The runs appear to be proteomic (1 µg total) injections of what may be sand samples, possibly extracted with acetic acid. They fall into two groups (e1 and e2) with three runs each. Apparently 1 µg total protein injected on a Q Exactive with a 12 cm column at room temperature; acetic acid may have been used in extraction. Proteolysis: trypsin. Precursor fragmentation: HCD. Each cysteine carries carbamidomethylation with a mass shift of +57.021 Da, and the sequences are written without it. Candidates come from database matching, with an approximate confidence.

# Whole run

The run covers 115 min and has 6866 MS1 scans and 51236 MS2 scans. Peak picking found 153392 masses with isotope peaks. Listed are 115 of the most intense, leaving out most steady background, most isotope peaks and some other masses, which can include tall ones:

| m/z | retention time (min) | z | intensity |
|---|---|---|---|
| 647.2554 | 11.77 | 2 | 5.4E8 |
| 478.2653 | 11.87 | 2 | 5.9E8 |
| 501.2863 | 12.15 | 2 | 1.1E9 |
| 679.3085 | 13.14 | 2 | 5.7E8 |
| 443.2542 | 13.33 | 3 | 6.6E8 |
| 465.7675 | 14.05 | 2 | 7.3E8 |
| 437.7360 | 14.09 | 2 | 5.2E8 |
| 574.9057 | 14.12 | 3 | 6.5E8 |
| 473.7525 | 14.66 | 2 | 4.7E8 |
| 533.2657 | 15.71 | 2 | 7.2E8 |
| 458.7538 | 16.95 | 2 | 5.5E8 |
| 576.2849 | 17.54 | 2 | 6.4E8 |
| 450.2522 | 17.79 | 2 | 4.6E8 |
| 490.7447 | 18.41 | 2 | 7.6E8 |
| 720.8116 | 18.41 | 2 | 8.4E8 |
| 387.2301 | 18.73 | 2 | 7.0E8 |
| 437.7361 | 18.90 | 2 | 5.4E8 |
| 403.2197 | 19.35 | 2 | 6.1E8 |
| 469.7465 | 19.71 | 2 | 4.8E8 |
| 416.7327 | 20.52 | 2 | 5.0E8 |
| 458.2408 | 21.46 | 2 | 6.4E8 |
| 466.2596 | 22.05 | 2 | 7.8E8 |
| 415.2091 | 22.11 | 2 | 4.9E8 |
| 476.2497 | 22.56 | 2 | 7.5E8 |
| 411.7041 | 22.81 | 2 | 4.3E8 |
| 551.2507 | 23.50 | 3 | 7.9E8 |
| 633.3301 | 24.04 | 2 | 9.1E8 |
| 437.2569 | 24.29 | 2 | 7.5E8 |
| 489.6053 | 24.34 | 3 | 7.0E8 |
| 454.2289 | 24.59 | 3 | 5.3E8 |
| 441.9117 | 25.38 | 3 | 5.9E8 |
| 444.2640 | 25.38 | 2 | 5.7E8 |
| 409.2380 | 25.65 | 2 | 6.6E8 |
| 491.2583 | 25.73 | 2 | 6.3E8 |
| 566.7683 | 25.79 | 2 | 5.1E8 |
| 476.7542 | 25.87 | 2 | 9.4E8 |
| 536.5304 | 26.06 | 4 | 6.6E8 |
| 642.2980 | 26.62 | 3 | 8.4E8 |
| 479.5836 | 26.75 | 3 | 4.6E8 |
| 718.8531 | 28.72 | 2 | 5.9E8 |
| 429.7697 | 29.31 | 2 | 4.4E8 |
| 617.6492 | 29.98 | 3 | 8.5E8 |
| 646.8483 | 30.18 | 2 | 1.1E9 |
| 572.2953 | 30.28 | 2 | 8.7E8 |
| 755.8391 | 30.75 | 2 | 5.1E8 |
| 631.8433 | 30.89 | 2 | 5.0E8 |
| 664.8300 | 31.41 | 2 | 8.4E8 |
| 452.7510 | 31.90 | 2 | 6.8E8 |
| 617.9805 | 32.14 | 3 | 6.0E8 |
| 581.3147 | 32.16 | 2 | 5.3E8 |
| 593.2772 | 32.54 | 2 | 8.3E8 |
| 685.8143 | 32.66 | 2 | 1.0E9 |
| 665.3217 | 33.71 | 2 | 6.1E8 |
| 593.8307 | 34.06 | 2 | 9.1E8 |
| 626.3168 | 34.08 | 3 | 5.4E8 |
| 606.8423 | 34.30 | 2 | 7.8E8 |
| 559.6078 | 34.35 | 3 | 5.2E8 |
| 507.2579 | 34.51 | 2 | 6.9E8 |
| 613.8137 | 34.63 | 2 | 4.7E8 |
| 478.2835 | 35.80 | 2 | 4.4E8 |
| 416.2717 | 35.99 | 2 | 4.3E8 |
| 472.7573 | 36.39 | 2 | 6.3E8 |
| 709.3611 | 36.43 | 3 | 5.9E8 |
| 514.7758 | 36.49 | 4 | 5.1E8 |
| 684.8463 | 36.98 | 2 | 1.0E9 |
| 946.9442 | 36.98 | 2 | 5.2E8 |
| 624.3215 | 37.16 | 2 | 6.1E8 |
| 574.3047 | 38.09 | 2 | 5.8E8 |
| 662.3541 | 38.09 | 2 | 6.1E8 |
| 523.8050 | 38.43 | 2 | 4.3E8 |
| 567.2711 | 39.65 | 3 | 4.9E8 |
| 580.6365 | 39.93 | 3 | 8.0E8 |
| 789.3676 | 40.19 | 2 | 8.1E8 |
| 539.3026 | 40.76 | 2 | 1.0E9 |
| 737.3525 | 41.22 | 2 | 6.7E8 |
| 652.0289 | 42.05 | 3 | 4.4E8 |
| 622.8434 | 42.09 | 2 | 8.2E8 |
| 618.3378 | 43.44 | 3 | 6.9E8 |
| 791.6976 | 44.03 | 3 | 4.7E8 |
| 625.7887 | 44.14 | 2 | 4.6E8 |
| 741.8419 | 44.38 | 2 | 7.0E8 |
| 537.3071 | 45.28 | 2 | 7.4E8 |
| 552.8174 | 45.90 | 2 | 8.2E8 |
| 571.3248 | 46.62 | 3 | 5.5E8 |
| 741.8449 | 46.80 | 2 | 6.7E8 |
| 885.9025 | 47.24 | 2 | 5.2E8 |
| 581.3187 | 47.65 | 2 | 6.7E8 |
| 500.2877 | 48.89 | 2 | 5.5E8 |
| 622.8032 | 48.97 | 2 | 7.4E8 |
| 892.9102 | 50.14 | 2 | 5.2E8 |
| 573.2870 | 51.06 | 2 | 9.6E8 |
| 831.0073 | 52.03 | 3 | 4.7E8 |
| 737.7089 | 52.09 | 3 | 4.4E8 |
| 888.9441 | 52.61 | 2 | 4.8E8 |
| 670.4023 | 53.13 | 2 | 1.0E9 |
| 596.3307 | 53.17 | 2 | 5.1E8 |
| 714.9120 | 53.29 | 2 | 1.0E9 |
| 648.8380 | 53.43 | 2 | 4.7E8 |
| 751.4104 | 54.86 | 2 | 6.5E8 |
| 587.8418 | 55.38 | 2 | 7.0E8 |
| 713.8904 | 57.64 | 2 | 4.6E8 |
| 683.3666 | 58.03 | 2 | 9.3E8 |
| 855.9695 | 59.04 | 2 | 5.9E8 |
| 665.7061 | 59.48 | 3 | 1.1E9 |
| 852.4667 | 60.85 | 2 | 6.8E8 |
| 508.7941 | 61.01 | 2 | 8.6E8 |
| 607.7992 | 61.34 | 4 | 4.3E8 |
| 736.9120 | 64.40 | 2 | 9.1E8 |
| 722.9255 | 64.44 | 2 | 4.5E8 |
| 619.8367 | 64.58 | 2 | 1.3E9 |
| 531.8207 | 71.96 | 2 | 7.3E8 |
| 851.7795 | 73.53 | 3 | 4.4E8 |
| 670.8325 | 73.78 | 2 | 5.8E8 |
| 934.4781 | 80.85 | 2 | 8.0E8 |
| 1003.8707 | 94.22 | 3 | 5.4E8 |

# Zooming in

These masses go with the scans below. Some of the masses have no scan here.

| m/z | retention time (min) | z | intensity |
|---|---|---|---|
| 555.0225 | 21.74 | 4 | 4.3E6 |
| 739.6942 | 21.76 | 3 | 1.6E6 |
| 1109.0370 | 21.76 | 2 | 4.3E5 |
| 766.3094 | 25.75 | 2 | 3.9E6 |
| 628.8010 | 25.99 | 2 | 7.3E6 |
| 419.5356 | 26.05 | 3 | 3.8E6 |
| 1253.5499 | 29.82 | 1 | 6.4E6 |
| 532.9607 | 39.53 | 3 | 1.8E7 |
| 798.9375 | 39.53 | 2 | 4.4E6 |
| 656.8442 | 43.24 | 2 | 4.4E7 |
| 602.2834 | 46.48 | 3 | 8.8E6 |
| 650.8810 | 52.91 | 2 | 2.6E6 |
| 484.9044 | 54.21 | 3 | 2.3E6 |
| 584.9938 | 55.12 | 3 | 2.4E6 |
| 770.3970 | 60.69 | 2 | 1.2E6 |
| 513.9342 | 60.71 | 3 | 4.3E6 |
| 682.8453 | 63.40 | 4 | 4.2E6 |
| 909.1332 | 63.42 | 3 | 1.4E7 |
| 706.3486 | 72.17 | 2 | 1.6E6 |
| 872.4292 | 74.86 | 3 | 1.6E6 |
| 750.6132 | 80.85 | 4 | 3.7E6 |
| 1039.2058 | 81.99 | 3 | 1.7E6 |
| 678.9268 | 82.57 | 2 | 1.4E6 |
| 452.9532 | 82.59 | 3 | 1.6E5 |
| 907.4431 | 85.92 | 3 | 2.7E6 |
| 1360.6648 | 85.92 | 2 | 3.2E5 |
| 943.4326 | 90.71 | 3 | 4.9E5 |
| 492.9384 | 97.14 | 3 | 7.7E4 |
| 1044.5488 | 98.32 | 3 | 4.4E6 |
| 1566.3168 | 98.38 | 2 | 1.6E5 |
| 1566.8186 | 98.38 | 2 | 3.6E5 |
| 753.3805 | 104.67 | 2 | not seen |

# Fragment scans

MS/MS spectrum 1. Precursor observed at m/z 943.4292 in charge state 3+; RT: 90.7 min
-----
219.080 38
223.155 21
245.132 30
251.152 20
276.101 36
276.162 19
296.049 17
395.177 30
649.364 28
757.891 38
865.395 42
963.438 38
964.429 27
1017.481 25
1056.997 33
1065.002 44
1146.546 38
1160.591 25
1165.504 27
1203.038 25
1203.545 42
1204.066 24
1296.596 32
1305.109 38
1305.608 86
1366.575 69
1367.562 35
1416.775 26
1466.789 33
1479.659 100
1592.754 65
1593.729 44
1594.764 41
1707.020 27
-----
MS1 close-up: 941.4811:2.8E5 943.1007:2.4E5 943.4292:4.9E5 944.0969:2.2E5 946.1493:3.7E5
Peptide call: SMGFNYGDILHIIN[Deamidated]SSDDEWWTAR (0.25); else SMGFN[Deamidated]YGDILHIINSSDDEWWTAR (0.10)
Too few site-determining ions to place the modification firmly.
Peak identities (top candidate):
  963.438 y7
  1165.504 y9
  1367.562 y11
  1593.729 y13
  1065.002 y18(2+)
  1146.546 y19(2+)
  1203.545 y20(2+)
  1305.608 y22(2+)
  219.080 b2
  276.101 b3
  1296.596 y22-H2O(2+)

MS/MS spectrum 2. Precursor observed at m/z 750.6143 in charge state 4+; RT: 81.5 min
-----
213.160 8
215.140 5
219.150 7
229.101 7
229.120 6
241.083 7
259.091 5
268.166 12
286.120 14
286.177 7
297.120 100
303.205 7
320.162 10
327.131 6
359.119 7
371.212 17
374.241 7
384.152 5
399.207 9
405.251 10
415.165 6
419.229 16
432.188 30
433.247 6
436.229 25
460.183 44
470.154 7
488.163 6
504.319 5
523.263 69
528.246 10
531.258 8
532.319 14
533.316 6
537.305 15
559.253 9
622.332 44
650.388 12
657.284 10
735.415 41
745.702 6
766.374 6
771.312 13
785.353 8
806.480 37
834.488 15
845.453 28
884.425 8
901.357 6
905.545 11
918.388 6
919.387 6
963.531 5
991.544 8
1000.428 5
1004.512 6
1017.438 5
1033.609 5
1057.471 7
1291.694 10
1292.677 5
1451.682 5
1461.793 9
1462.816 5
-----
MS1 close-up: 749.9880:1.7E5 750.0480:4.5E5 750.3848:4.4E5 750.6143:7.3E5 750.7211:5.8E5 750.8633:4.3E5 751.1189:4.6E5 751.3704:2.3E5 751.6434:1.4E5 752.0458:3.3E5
Peptide call: ITAFVPNDGCLNFVEENDEVLVSGFGR with an M+1 precursor (0.80)
Peak identities:
  436.229 y4
  523.263 y5
  622.332 y6
  735.415 y7
  834.488 y8
  963.531 y9
  215.140 b2
  286.177 b3
  433.247 b4
  532.319 b5
  766.374 y14-H2O(2+)
  268.166 b3-H2O
  1057.471 b10-H2O
  405.251 a4
  504.319 a5
  320.162 int(TAF)
  327.131 int(PND)
  359.119 int(END)
  384.152 int(PNDG)
  419.229 int(TAFV)
  488.163 int(EEND)

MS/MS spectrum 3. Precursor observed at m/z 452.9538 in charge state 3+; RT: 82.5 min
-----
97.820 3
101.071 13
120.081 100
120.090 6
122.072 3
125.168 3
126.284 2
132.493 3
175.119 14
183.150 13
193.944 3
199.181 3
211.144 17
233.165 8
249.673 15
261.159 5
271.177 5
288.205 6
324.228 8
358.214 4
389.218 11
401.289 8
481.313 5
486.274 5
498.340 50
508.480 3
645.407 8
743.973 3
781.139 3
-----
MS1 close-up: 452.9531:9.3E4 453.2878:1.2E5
Peptide call: FLQPLLFPLIR (0.99)
Peak identities:
  175.119 y1
  288.205 y2
  401.289 y3
  498.340 y4
  249.673 y4(2+)
  645.407 y5
  261.159 b2
  389.218 b3
  486.274 b4
  271.177 y2-NH3
  481.313 y4-NH3
  233.165 a2
  183.150 int(PL-CO)
  211.144 int(PL)
  324.228 int(PLL)
  358.214 int(LFP)
  101.071 imm. Q
  120.081 imm. F

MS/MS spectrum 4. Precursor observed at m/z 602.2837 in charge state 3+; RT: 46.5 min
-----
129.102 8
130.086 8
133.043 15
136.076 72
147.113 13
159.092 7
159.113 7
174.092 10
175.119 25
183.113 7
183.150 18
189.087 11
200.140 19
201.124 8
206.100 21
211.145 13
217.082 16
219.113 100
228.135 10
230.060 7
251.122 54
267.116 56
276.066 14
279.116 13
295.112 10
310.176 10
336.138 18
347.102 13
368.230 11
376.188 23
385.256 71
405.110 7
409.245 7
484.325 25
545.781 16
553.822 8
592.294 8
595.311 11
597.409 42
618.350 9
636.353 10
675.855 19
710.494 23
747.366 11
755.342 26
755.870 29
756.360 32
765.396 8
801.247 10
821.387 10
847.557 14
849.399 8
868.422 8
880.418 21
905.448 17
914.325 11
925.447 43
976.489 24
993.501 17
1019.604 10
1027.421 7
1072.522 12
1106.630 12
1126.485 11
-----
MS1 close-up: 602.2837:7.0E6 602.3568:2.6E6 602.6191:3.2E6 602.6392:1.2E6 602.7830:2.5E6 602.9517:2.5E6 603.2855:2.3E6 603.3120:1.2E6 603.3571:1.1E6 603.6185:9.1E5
Peptide call: YMCDESGDHLLVPLR (0.99)
Peak identities:
  175.119 y1
  385.256 y3
  484.325 y4
  597.409 y5
  710.494 y6
  847.557 y7
  1019.604 y9
  1106.630 y10
  553.822 y10(2+)
  675.855 y12(2+)
  755.870 y13(2+)
  821.387 y14(2+)
  295.112 b2
  368.230 y3-NH3
  267.116 a2
  405.110 int(CDE)
  133.043 imm. C(cam)
  136.076 imm. Y

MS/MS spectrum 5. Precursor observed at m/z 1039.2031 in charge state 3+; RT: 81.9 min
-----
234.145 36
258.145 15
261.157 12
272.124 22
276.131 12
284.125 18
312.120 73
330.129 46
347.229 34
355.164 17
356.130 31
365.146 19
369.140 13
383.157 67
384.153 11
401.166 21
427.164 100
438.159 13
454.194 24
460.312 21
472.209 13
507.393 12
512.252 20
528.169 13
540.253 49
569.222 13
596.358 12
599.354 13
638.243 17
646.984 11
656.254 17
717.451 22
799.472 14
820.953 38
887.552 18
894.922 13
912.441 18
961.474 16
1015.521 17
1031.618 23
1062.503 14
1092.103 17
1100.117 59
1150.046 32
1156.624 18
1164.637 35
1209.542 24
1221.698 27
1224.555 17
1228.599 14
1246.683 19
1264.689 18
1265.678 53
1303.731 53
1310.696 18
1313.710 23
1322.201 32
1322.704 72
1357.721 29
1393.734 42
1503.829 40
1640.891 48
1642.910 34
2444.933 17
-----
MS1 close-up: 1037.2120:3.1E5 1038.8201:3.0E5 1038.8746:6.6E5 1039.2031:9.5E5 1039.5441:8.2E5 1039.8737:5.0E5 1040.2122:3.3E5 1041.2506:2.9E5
Peptide call: EAEAADSLEGFQLIHSLGGGTGSGLGSLLISK with an M+1 precursor (0.99)
Peak identities:
  234.145 y2
  347.229 y3
  460.312 y4
  717.451 y7
  887.552 y9
  1031.618 y11
  1246.683 y14
  1303.731 y15
  1503.829 y17
  1640.891 y18
  820.953 y18(2+)
  1100.117 y23(2+)
  1164.637 y24(2+)
  1264.689 y26(2+)
  1322.201 y27(2+)
  1357.721 y28(2+)
  330.129 b3
  401.166 b4
  472.209 b5
  312.120 b3-H2O
  383.157 b4-H2O
  454.194 b5-H2O
  569.222 b6-H2O
  656.254 b7-H2O
  1062.503 b22-NH3(2+)
  258.145 int(SLG)
  272.124 int(AEA)
  1322.704 y27(2+) isotope

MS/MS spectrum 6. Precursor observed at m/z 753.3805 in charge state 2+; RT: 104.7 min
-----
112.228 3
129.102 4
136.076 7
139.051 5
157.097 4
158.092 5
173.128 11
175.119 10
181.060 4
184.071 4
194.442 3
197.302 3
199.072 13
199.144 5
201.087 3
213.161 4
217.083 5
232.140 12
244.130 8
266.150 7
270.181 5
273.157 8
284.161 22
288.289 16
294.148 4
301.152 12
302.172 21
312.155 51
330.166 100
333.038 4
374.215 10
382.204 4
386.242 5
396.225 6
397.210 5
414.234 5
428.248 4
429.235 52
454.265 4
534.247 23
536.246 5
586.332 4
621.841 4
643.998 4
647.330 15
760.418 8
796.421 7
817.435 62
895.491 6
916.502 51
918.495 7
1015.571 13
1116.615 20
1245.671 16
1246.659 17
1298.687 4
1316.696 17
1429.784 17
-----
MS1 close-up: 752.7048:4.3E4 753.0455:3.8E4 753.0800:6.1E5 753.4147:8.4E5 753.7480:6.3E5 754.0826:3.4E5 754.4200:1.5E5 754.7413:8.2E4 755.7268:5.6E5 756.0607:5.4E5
Peptide call: no reliable match

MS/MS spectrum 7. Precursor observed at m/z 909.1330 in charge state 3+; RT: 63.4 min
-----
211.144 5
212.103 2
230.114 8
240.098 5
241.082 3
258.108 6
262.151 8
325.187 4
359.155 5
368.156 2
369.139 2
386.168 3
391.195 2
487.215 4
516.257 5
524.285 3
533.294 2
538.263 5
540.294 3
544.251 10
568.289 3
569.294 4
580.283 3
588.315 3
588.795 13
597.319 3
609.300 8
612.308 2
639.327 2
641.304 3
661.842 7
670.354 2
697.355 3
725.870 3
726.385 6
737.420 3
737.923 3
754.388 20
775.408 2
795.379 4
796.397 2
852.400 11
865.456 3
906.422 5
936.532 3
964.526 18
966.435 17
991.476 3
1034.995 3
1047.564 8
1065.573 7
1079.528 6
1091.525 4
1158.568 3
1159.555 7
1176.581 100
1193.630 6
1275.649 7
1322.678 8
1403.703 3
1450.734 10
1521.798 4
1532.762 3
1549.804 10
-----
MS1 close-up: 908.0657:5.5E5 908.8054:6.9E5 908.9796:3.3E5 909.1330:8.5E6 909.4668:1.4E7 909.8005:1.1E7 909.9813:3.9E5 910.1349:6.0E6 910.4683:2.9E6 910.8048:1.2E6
Peptide call: VSYGHPLPITQEQVPLNGWAFESR (0.99)
Peak identities:
  262.151 y2
  391.195 y3
  538.263 y4
  609.300 y5
  795.379 y6
  852.400 y7
  966.435 y8
  1079.528 y9
  1176.581 y10
  588.795 y10(2+)
  1275.649 y11
  1403.703 y12
  1532.762 y13
  544.251 b5
  641.304 b6
  754.388 b7
  964.526 b9
  1065.573 b10
  533.294 b10(2+)
  1193.630 b11
  597.319 b11(2+)
  1322.678 b12
  661.842 b12(2+)
  1450.734 b13
  725.870 b13(2+)
  1549.804 b14
  775.408 b14(2+)
  1158.568 y10-H2O
  1159.555 y10-NH3
  580.283 y10-NH3(2+)
  1047.564 b10-H2O
  524.285 b10-H2O(2+)
  588.315 b11-H2O(2+)
  516.257 a5
  936.532 a9
  1521.798 a14
  211.144 int(PL)
  212.103 int(TQ-H2O)
  230.114 int(TQ)
  240.098 int(QE-H2O)
  258.108 int(QE)
  325.187 int(QVP)
  359.155 int(TQE)
  368.156 int(QEQ-H2O)
  386.168 int(QEQ)
  487.215 int(TQEQ)
  568.289 int(PLNGW)
  569.294 int(PITQE)
  639.327 int(PLNGWA)
  697.355 int(PITQEQ)

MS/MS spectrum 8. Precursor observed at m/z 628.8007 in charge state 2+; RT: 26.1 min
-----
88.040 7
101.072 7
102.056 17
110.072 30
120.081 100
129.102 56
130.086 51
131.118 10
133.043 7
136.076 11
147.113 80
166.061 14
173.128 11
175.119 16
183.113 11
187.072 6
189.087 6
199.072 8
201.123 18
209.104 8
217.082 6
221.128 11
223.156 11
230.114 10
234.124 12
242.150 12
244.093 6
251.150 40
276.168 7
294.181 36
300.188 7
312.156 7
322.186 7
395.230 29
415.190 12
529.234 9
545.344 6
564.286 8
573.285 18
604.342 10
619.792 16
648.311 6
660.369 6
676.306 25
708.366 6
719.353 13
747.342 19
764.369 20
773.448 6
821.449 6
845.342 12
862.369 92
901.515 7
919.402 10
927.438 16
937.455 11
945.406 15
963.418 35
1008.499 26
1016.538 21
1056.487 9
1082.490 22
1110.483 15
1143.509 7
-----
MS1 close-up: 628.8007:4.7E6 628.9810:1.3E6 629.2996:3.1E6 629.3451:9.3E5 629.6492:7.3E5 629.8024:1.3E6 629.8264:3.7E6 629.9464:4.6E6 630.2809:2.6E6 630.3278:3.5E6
Peptide call: REEGGFADTFK (0.99)
Peak identities:
  147.113 y1
  294.181 y2
  395.230 y3
  415.190 b3
  529.234 b5
  676.306 b6
  747.342 b7
  862.369 b8
  963.418 b9
  1110.483 b10
  129.102 y1-H2O
  130.086 y1-NH3
  845.342 b8-NH3
  945.406 b9-H2O
  648.311 a6
  1082.490 a10
  619.792 precursor-H2O(2+)
  187.072 int(EG)
  189.087 int(DT-CO)
  199.072 int(DT-H2O)
  217.082 int(DT)
  244.093 int(EGG)
  88.040 imm. D
  102.056 imm. E
  120.081 imm. F

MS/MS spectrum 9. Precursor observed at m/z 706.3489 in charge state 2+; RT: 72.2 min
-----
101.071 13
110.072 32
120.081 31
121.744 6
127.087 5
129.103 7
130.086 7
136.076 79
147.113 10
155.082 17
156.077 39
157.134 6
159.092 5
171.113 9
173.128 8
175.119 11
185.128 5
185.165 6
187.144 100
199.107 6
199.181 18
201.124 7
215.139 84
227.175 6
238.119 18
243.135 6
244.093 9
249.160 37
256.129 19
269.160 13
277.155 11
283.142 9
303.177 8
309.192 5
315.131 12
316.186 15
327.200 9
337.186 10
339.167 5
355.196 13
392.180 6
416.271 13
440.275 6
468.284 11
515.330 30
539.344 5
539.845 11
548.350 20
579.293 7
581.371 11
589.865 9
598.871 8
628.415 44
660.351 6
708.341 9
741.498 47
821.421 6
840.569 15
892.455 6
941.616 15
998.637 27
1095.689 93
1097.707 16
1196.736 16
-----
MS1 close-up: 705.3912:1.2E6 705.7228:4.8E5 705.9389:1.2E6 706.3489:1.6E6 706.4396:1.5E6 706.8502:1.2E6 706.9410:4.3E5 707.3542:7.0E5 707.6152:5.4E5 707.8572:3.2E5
Peptide call: LYDQAIEYFLH (0.95)
Peak identities:
  156.077 y1
  269.160 y2
  579.293 y4
  708.341 y5
  821.421 y6
  892.455 y7
  277.155 b2
  392.180 b3
  249.160 a2
  315.131 int(DQA)
  101.071 imm. Q
  110.072 imm. H
  120.081 imm. F
  136.076 imm. Y

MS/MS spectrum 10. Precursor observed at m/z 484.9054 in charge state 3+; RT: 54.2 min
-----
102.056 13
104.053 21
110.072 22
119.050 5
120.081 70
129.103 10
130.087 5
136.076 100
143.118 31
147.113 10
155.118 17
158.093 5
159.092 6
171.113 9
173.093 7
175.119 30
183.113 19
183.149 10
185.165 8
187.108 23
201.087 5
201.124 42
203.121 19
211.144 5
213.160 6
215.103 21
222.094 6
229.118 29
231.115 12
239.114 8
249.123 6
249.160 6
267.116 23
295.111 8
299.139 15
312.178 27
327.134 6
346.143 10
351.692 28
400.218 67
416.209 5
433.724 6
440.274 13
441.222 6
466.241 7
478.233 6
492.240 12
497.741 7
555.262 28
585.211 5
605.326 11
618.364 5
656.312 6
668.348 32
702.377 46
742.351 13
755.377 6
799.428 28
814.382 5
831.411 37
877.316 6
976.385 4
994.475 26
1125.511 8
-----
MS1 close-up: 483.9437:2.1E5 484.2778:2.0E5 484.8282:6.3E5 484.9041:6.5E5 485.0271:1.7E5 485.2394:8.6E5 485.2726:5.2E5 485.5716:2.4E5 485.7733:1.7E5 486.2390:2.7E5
Peptide call: LDVMYYLNEHR (0.99)
Peak identities:
  175.119 y1
  312.178 y2
  441.222 y3
  555.262 y4
  668.348 y5
  831.411 y6
  416.209 y6(2+)
  994.475 y7
  497.741 y7(2+)
  1125.511 y8
  229.118 b2
  158.093 y1-NH3
  814.382 y6-NH3
  201.124 a2
  346.143 int(DVM)
  102.056 imm. E
  104.053 imm. M
  110.072 imm. H
  136.076 imm. Y

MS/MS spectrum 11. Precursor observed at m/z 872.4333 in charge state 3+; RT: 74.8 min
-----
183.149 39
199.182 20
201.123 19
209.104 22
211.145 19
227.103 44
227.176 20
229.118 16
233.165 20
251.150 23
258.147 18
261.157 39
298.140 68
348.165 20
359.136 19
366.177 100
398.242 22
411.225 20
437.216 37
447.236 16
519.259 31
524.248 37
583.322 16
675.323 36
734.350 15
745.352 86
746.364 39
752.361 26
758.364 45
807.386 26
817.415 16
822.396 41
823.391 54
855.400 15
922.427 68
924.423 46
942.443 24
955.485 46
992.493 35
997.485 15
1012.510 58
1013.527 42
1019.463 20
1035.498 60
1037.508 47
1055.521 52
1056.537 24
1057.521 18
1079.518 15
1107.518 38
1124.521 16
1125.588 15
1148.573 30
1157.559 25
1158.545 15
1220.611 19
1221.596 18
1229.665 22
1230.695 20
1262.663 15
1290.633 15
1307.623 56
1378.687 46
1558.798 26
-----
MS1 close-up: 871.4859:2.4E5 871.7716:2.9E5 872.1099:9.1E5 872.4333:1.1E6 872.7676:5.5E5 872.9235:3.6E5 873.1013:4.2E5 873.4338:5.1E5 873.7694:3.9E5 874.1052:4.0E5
Peptide call: FLLQQNNFSADDPLGPLPEGWEK (0.90)
Peak identities:
  519.259 y4
  745.352 y6
  955.485 y8
  1012.510 y9
  1125.588 y10
  261.157 b2
  258.147 y2-H2O
  233.165 a2
Apparently also in the isolation window: DLHASLDAVFGGNWNK, 2+, precursor 872.43. Ions: b2 229.118, b3 366.177, b4 437.216, y3 447.236, b5 524.248, y6 675.323, b7 752.361, b8 823.391, y9 992.493, y10 1107.518, y11 1220.611

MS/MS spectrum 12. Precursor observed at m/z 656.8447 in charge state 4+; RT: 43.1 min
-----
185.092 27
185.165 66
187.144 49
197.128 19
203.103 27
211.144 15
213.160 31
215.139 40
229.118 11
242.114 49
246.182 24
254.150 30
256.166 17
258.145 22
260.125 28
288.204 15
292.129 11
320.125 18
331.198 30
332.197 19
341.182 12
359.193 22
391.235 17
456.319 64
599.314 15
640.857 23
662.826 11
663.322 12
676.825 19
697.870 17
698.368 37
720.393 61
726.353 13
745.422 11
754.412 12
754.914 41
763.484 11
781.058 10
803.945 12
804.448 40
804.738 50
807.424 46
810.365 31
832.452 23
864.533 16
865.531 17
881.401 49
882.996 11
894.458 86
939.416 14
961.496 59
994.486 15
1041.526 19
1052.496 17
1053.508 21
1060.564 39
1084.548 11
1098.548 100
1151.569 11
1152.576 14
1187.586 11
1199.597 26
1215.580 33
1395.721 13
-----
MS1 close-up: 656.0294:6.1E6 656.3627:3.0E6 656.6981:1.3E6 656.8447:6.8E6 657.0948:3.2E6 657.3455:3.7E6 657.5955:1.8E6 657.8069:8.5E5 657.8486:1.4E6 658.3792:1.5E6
Peptide call: LVASVEQRPSASAMHVESSIQELR (0.90)
Peak identities:
  288.204 y2
  745.422 y6
  832.452 y7
  961.496 y8
  1060.564 y9
  599.314 y10(2+)
  781.058 y21(3+)
  804.738 y22(3+)
  213.160 b2
  185.165 a2
Apparently also in the isolation window: TTGVVLDSGDGVTHAVPIVK, 3+, precursor 655.70. Ions: b2 203.103, y2 246.182, b3 260.125, b4 359.193, y4 456.319, y7 763.484, y8 864.533

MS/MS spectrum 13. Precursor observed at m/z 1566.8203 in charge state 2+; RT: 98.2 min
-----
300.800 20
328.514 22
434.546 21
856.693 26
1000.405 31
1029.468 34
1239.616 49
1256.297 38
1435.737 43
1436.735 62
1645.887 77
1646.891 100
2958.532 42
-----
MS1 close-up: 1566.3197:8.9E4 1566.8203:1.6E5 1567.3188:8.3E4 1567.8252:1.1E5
Peptide call: FTNEVDVGQIGINVPIPVPLPMFSFTGSR with an M+1 precursor (0.55)
Peak identities:
  1029.468 y9
  1239.616 y11
  1435.737 y13
  1645.887 y15
  1436.735 y13 isotope
  1646.891 y15 isotope

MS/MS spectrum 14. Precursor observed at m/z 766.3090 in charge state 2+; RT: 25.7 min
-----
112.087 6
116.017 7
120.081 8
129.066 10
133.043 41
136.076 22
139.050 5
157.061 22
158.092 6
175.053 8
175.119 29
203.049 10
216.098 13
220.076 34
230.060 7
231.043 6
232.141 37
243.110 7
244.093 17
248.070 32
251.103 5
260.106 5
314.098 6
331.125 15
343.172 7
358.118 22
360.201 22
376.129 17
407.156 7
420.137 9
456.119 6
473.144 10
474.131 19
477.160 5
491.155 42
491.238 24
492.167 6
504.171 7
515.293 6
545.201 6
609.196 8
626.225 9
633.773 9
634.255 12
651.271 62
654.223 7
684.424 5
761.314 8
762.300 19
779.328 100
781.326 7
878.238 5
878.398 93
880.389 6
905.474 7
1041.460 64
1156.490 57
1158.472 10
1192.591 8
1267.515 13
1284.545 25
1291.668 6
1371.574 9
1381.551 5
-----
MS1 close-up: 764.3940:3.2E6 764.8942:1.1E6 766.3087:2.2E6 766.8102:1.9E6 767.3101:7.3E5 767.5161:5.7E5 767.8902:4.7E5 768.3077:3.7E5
Peptide call: CSQDYVQCMQGR (0.99)
Peak identities:
  175.119 y1
  232.141 y2
  360.201 y3
  491.238 y4
  651.271 y5
  779.328 y6
  878.398 y7
  1041.460 y8
  1156.490 y9
  1284.545 y10
  1371.574 y11
  248.070 b2
  376.129 b3
  491.155 b4
  654.223 b5
  158.092 y1-NH3
  343.172 y3-NH3
  762.300 y6-NH3
  1267.515 y10-NH3
  633.773 y10-H2O(2+)
  230.060 b2-H2O
  358.118 b3-H2O
  473.144 b4-H2O
  474.131 b4-NH3
  133.043 a1
  220.076 a2
  626.225 a5
  216.098 int(SQ)
  244.093 int(QD)
  260.106 int(MQ)
  331.125 int(SQD)
  407.156 int(QDY)
  420.137 int(QCM)
  477.160 int(CMQG)
  112.087 imm. R-NH3
  136.076 imm. Y

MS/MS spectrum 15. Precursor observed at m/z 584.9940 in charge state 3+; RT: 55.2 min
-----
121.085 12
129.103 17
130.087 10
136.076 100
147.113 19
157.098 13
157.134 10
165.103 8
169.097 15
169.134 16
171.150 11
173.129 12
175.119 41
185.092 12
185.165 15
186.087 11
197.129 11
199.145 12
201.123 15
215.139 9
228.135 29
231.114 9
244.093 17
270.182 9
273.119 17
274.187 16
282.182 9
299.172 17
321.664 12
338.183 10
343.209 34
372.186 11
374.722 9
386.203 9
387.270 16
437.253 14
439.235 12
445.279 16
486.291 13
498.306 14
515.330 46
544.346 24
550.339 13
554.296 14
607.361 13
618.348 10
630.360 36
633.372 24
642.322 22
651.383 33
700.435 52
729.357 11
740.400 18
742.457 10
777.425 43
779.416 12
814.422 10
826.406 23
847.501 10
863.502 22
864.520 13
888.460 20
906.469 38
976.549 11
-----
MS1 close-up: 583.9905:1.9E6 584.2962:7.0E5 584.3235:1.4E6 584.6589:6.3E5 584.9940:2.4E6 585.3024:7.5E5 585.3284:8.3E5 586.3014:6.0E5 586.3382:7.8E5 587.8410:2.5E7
Peptide call: LVSHLTPVEFDQLVR (0.99)
Peak identities:
  175.119 y1
  274.187 y2
  387.270 y3
  515.330 y4
  630.360 y5
  777.425 y6
  906.469 y7
  437.253 b4
  550.339 b5
  651.383 b6
  374.722 b7(2+)
  847.501 b8
  976.549 b9
  740.400 b13(2+)
  498.306 y4-NH3
  888.460 y7-H2O
  282.182 b3-H2O
  633.372 b6-H2O
  185.165 a2
  338.183 int(SHL)

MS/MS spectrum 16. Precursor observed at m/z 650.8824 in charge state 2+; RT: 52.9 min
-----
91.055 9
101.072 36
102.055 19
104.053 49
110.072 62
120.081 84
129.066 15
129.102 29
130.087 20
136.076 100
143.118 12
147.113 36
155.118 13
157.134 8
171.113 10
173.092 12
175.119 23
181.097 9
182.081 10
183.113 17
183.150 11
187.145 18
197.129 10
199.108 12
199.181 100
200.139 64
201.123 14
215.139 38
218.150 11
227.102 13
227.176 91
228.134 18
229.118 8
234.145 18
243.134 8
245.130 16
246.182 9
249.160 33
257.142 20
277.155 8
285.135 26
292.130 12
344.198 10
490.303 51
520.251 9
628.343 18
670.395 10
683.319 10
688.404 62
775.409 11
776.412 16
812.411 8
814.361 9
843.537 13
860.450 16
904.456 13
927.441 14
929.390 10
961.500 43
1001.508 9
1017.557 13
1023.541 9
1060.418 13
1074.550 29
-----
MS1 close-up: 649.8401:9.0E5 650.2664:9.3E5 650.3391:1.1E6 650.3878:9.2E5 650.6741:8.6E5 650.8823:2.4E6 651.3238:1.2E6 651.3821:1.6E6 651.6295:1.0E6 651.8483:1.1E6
Peptide call: LLITGDPTPFVK (0.99)
Peak identities:
  147.113 y1
  246.182 y2
  490.303 y4
  688.404 y6
  860.450 y8
  961.500 y9
  227.176 b2
  129.102 y1-H2O
  130.087 y1-NH3
  670.395 y6-H2O
  199.181 a2
  344.198 int(PFV)
  120.081 imm. F

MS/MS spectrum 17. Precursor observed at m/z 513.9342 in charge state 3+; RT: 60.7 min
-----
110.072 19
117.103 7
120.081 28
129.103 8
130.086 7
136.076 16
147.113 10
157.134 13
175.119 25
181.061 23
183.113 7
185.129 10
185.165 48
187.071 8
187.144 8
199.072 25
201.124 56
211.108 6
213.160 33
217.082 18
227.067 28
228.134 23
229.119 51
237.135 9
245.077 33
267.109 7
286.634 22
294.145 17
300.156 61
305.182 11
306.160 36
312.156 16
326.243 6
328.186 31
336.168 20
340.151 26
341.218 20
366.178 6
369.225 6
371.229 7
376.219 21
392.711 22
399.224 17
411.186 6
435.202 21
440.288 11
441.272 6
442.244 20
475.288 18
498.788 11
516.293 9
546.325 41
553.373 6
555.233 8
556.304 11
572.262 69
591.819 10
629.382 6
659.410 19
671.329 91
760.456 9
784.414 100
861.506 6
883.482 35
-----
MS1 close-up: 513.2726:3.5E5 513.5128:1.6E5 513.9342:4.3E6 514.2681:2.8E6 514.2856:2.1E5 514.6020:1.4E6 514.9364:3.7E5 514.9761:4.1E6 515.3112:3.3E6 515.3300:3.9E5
Peptide call: EDLADLVIVHEMR (0.99)
Peak identities:
  175.119 y1
  306.160 y2
  435.202 y3
  572.262 y4
  286.634 y4(2+)
  671.329 y5
  336.168 y5(2+)
  784.414 y6
  392.711 y6(2+)
  883.482 y7
  442.244 y7(2+)
  498.788 y8(2+)
  556.304 y9(2+)
  591.819 y10(2+)
  245.077 b2
  555.233 y4-NH3
  227.067 b2-H2O
  340.151 b3-H2O
  411.186 b4-H2O
  217.082 a2
  157.134 int(LA-CO)
  185.129 int(LA)
  185.165 int(LV-CO)
  187.071 int(AD)
  201.124 int(DL-CO)
  213.160 int(LV)
  229.119 int(DL)
  237.135 int(VH)
  267.109 int(HE)
  300.156 int(DLA)
  326.243 int(LVI)
  328.186 int(DLV)
  366.178 int(VHE)
  399.224 int(ADLV)
  441.272 int(DLVI)
  110.072 imm. H

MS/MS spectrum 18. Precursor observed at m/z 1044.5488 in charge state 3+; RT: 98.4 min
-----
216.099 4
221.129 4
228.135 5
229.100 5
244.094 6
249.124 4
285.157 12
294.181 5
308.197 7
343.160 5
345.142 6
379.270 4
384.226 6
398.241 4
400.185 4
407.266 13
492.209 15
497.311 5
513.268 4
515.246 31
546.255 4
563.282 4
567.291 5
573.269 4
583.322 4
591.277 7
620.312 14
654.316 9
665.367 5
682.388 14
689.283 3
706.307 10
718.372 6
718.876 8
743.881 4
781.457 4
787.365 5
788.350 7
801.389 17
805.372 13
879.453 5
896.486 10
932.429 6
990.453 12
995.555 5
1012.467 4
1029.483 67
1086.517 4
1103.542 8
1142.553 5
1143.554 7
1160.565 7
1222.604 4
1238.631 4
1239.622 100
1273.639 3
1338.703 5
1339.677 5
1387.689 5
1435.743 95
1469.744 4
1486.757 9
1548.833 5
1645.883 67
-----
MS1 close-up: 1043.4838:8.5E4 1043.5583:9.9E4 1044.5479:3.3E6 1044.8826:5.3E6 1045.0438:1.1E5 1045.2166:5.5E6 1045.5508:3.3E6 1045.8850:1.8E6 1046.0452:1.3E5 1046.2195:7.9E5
Peptide call: FTNEVDVGQIGINVPIPVPLPMFSFTGSR (0.99)
Peak identities:
  567.291 y5
  654.316 y6
  801.389 y7
  932.429 y8
  1029.483 y9
  515.246 y9(2+)
  1239.622 y11
  620.312 y11(2+)
  1338.703 y12
  1435.743 y13
  718.372 y13(2+)
  1548.833 y14
  1645.883 y15
  249.124 b2
  492.209 b4
  591.277 b5
  706.307 b6
  805.372 b7
  990.453 b9
  1103.542 b10
  1160.565 b11
  1273.639 b12
  1387.689 b13
  1486.757 b14
  1012.467 y9-NH3
  1222.604 y11-NH3
  573.269 b5-H2O
  689.283 b6-NH3
  787.365 b7-H2O
  788.350 b7-NH3
  1086.517 b10-NH3
  1469.744 b14-NH3
  221.129 a2
  563.282 a5
  216.099 int(TN)
  228.135 int(IN)
  229.100 int(PM)
  244.094 int(NE)
  285.157 int(VGQ)
  294.181 int(PVP)
  308.197 int(PIP)
  343.160 int(NEV)
  345.142 int(TNE)
  384.226 int(GINV)
  398.241 int(VGQI)
  400.185 int(DVGQ)
  407.266 int(VPIP)
  718.876 y13(2+) isotope

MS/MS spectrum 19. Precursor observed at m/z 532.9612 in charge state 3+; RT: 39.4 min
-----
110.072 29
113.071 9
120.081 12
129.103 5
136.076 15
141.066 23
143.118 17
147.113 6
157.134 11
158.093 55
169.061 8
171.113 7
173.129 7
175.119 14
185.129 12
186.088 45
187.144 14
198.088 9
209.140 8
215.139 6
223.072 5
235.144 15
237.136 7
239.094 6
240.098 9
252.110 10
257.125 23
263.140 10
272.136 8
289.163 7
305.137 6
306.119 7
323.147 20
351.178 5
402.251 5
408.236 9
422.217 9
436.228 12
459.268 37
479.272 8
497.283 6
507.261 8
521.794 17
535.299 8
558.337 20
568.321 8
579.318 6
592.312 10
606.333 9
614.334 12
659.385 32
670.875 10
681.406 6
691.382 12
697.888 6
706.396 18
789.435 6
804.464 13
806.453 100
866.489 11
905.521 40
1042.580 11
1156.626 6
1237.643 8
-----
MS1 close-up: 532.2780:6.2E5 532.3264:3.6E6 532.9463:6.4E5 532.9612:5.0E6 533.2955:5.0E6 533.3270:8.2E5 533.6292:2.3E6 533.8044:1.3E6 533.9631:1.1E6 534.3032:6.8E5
Peptide call: NAAIANHVFTVGINR (0.99)
Peak identities:
  175.119 y1
  289.163 y2
  402.251 y3
  459.268 y4
  558.337 y5
  659.385 y6
  806.453 y7
  905.521 y8
  1042.580 y9
  521.794 y9(2+)
  1156.626 y10
  614.334 y11(2+)
  670.875 y12(2+)
  706.396 y13(2+)
  186.088 b2
  257.125 b3
  272.136 y2-NH3
  697.888 y13-NH3(2+)
  169.061 b2-NH3
  240.098 b3-NH3
  158.093 a2
  143.118 int(GI-CO)
  157.134 int(AI-CO)
  171.113 int(GI)
  185.129 int(AI)
  209.140 int(HV-CO)
  237.136 int(HV)
  252.110 int(NH)
  323.147 int(ANH)
  351.178 int(NHV)
  422.217 int(ANHV)
  436.228 int(IANH)
  110.072 imm. H
  120.081 imm. F

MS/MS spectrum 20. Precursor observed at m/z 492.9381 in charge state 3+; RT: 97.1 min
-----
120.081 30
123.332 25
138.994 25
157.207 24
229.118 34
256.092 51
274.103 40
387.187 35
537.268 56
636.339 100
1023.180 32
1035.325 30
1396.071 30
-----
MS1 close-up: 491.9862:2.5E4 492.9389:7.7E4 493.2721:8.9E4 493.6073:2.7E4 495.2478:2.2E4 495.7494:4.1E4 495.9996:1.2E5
Peptide call: DSAIIDLIVDQFK (0.90)
Peak identities:
  537.268 y4
  636.339 y5
  274.103 b3
  387.187 b4
  256.092 b3-H2O
  229.118 int(ID)
  120.081 imm. F

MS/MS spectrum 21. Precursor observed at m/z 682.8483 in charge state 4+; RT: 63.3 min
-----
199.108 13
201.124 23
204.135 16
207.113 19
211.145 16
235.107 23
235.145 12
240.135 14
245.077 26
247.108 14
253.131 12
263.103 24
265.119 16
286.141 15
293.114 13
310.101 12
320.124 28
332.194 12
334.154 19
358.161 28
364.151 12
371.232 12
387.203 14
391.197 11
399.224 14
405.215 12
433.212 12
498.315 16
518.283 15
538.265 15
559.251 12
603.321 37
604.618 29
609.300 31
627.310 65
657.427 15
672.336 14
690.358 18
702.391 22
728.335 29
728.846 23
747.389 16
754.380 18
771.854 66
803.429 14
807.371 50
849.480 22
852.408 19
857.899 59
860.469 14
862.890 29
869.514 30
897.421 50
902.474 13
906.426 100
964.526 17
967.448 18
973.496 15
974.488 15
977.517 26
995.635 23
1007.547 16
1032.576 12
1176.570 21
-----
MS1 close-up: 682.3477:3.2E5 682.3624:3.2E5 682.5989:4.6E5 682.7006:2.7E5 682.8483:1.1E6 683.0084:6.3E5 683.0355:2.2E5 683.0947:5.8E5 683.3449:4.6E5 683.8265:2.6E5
Peptide call: VSYGHPLPITQEQVPLN[Deamidated]GWAFESR with an M+2 precursor (0.45); else VSYGHPLPITQEQ[Deamidated]VPLNGWAFESR with an M+2 precursor (0.20); else VSYGHPLPITQ[Deamidated]EQVPLNGWAFESR with an M+2 precursor (0.15)
Peak identities (top candidate):
  391.197 y3
  538.265 y4
  609.300 y5
  852.408 y7
  754.380 b7
  964.526 b9

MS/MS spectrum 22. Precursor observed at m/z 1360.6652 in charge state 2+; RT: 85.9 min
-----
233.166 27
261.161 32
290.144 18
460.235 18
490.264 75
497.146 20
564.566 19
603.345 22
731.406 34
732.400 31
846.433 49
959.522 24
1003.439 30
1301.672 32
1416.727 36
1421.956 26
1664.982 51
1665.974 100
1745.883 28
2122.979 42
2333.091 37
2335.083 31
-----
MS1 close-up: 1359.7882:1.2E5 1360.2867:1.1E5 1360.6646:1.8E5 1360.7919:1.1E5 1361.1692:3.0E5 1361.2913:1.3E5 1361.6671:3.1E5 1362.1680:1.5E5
Peptide call: FLQPISECDESINDLIDQISIDR (0.90)
Peak identities:
  290.144 y2
  490.264 y4
  603.345 y5
  731.406 y6
  846.433 y7
  959.522 y8
  1301.672 y11
  261.161 b2
  233.166 a2

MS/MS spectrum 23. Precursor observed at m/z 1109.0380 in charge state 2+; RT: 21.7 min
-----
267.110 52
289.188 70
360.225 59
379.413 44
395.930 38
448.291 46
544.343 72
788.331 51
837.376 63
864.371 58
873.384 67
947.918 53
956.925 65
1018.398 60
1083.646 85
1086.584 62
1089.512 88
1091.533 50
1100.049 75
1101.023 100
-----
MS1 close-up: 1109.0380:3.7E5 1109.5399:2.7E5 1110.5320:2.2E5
Peptide call: EHQEHNNELNSQNVALAAAK (0.90)
Peak identities:
  289.188 y3
  360.225 y4
  544.343 y6
  1086.584 y11
  267.110 b2
  1018.398 b8
  837.376 b14(2+)
  864.371 b15-NH3(2+)

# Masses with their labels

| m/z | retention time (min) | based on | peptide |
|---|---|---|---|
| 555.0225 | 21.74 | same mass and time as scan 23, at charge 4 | EHQEHNNELNSQNVALAAAK |
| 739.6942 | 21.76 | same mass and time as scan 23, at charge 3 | EHQEHNNELNSQNVALAAAK |
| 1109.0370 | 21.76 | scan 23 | EHQEHNNELNSQNVALAAAK |
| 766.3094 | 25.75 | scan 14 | CSQDYVQCMQGR |
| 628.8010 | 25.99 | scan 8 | REEGGFADTFK |
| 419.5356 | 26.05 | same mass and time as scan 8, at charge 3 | REEGGFADTFK |
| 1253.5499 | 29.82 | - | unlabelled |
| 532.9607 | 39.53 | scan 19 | NAAIANHVFTVGINR |
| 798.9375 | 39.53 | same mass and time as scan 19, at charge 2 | NAAIANHVFTVGINR |
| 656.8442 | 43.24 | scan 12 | LVASVEQRPSASAMHVESSIQELR |
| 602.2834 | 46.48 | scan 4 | YMCDESGDHLLVPLR |
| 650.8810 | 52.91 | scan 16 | LLITGDPTPFVK |
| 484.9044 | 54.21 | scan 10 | LDVMYYLNEHR |
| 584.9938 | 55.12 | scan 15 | LVSHLTPVEFDQLVR |
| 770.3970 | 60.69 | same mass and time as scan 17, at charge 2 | EDLADLVIVHEMR |
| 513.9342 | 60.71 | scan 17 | EDLADLVIVHEMR |
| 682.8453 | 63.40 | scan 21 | VSYGHPLPITQEQVPLN[Deamidated]GWAFESR with an M+2 precursor (only a guess) |
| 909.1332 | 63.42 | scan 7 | VSYGHPLPITQEQVPLNGWAFESR |
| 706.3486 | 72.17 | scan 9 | LYDQAIEYFLH |
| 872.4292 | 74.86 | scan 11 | FLLQQNNFSADDPLGPLPEGWEK |
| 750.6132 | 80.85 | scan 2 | ITAFVPNDGCLNFVEENDEVLVSGFGR with an M+1 precursor (uncertain) |
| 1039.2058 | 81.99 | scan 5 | EAEAADSLEGFQLIHSLGGGTGSGLGSLLISK with an M+1 precursor |
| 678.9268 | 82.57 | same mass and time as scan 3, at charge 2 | FLQPLLFPLIR |
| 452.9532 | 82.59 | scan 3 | FLQPLLFPLIR |
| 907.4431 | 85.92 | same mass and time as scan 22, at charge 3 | FLQPISECDESINDLIDQISIDR |
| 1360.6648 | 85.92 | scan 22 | FLQPISECDESINDLIDQISIDR |
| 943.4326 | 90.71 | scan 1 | SMGFNYGDILHIIN[Deamidated]SSDDEWWTAR (only a guess) |
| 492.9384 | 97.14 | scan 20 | DSAIIDLIVDQFK |
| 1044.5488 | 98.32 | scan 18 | FTNEVDVGQIGINVPIPVPLPMFSFTGSR |
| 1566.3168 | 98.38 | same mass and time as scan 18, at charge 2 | FTNEVDVGQIGINVPIPVPLPMFSFTGSR |
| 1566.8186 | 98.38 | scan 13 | FTNEVDVGQIGINVPIPVPLPMFSFTGSR with an M+1 precursor (uncertain) |
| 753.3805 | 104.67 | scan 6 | unlabelled |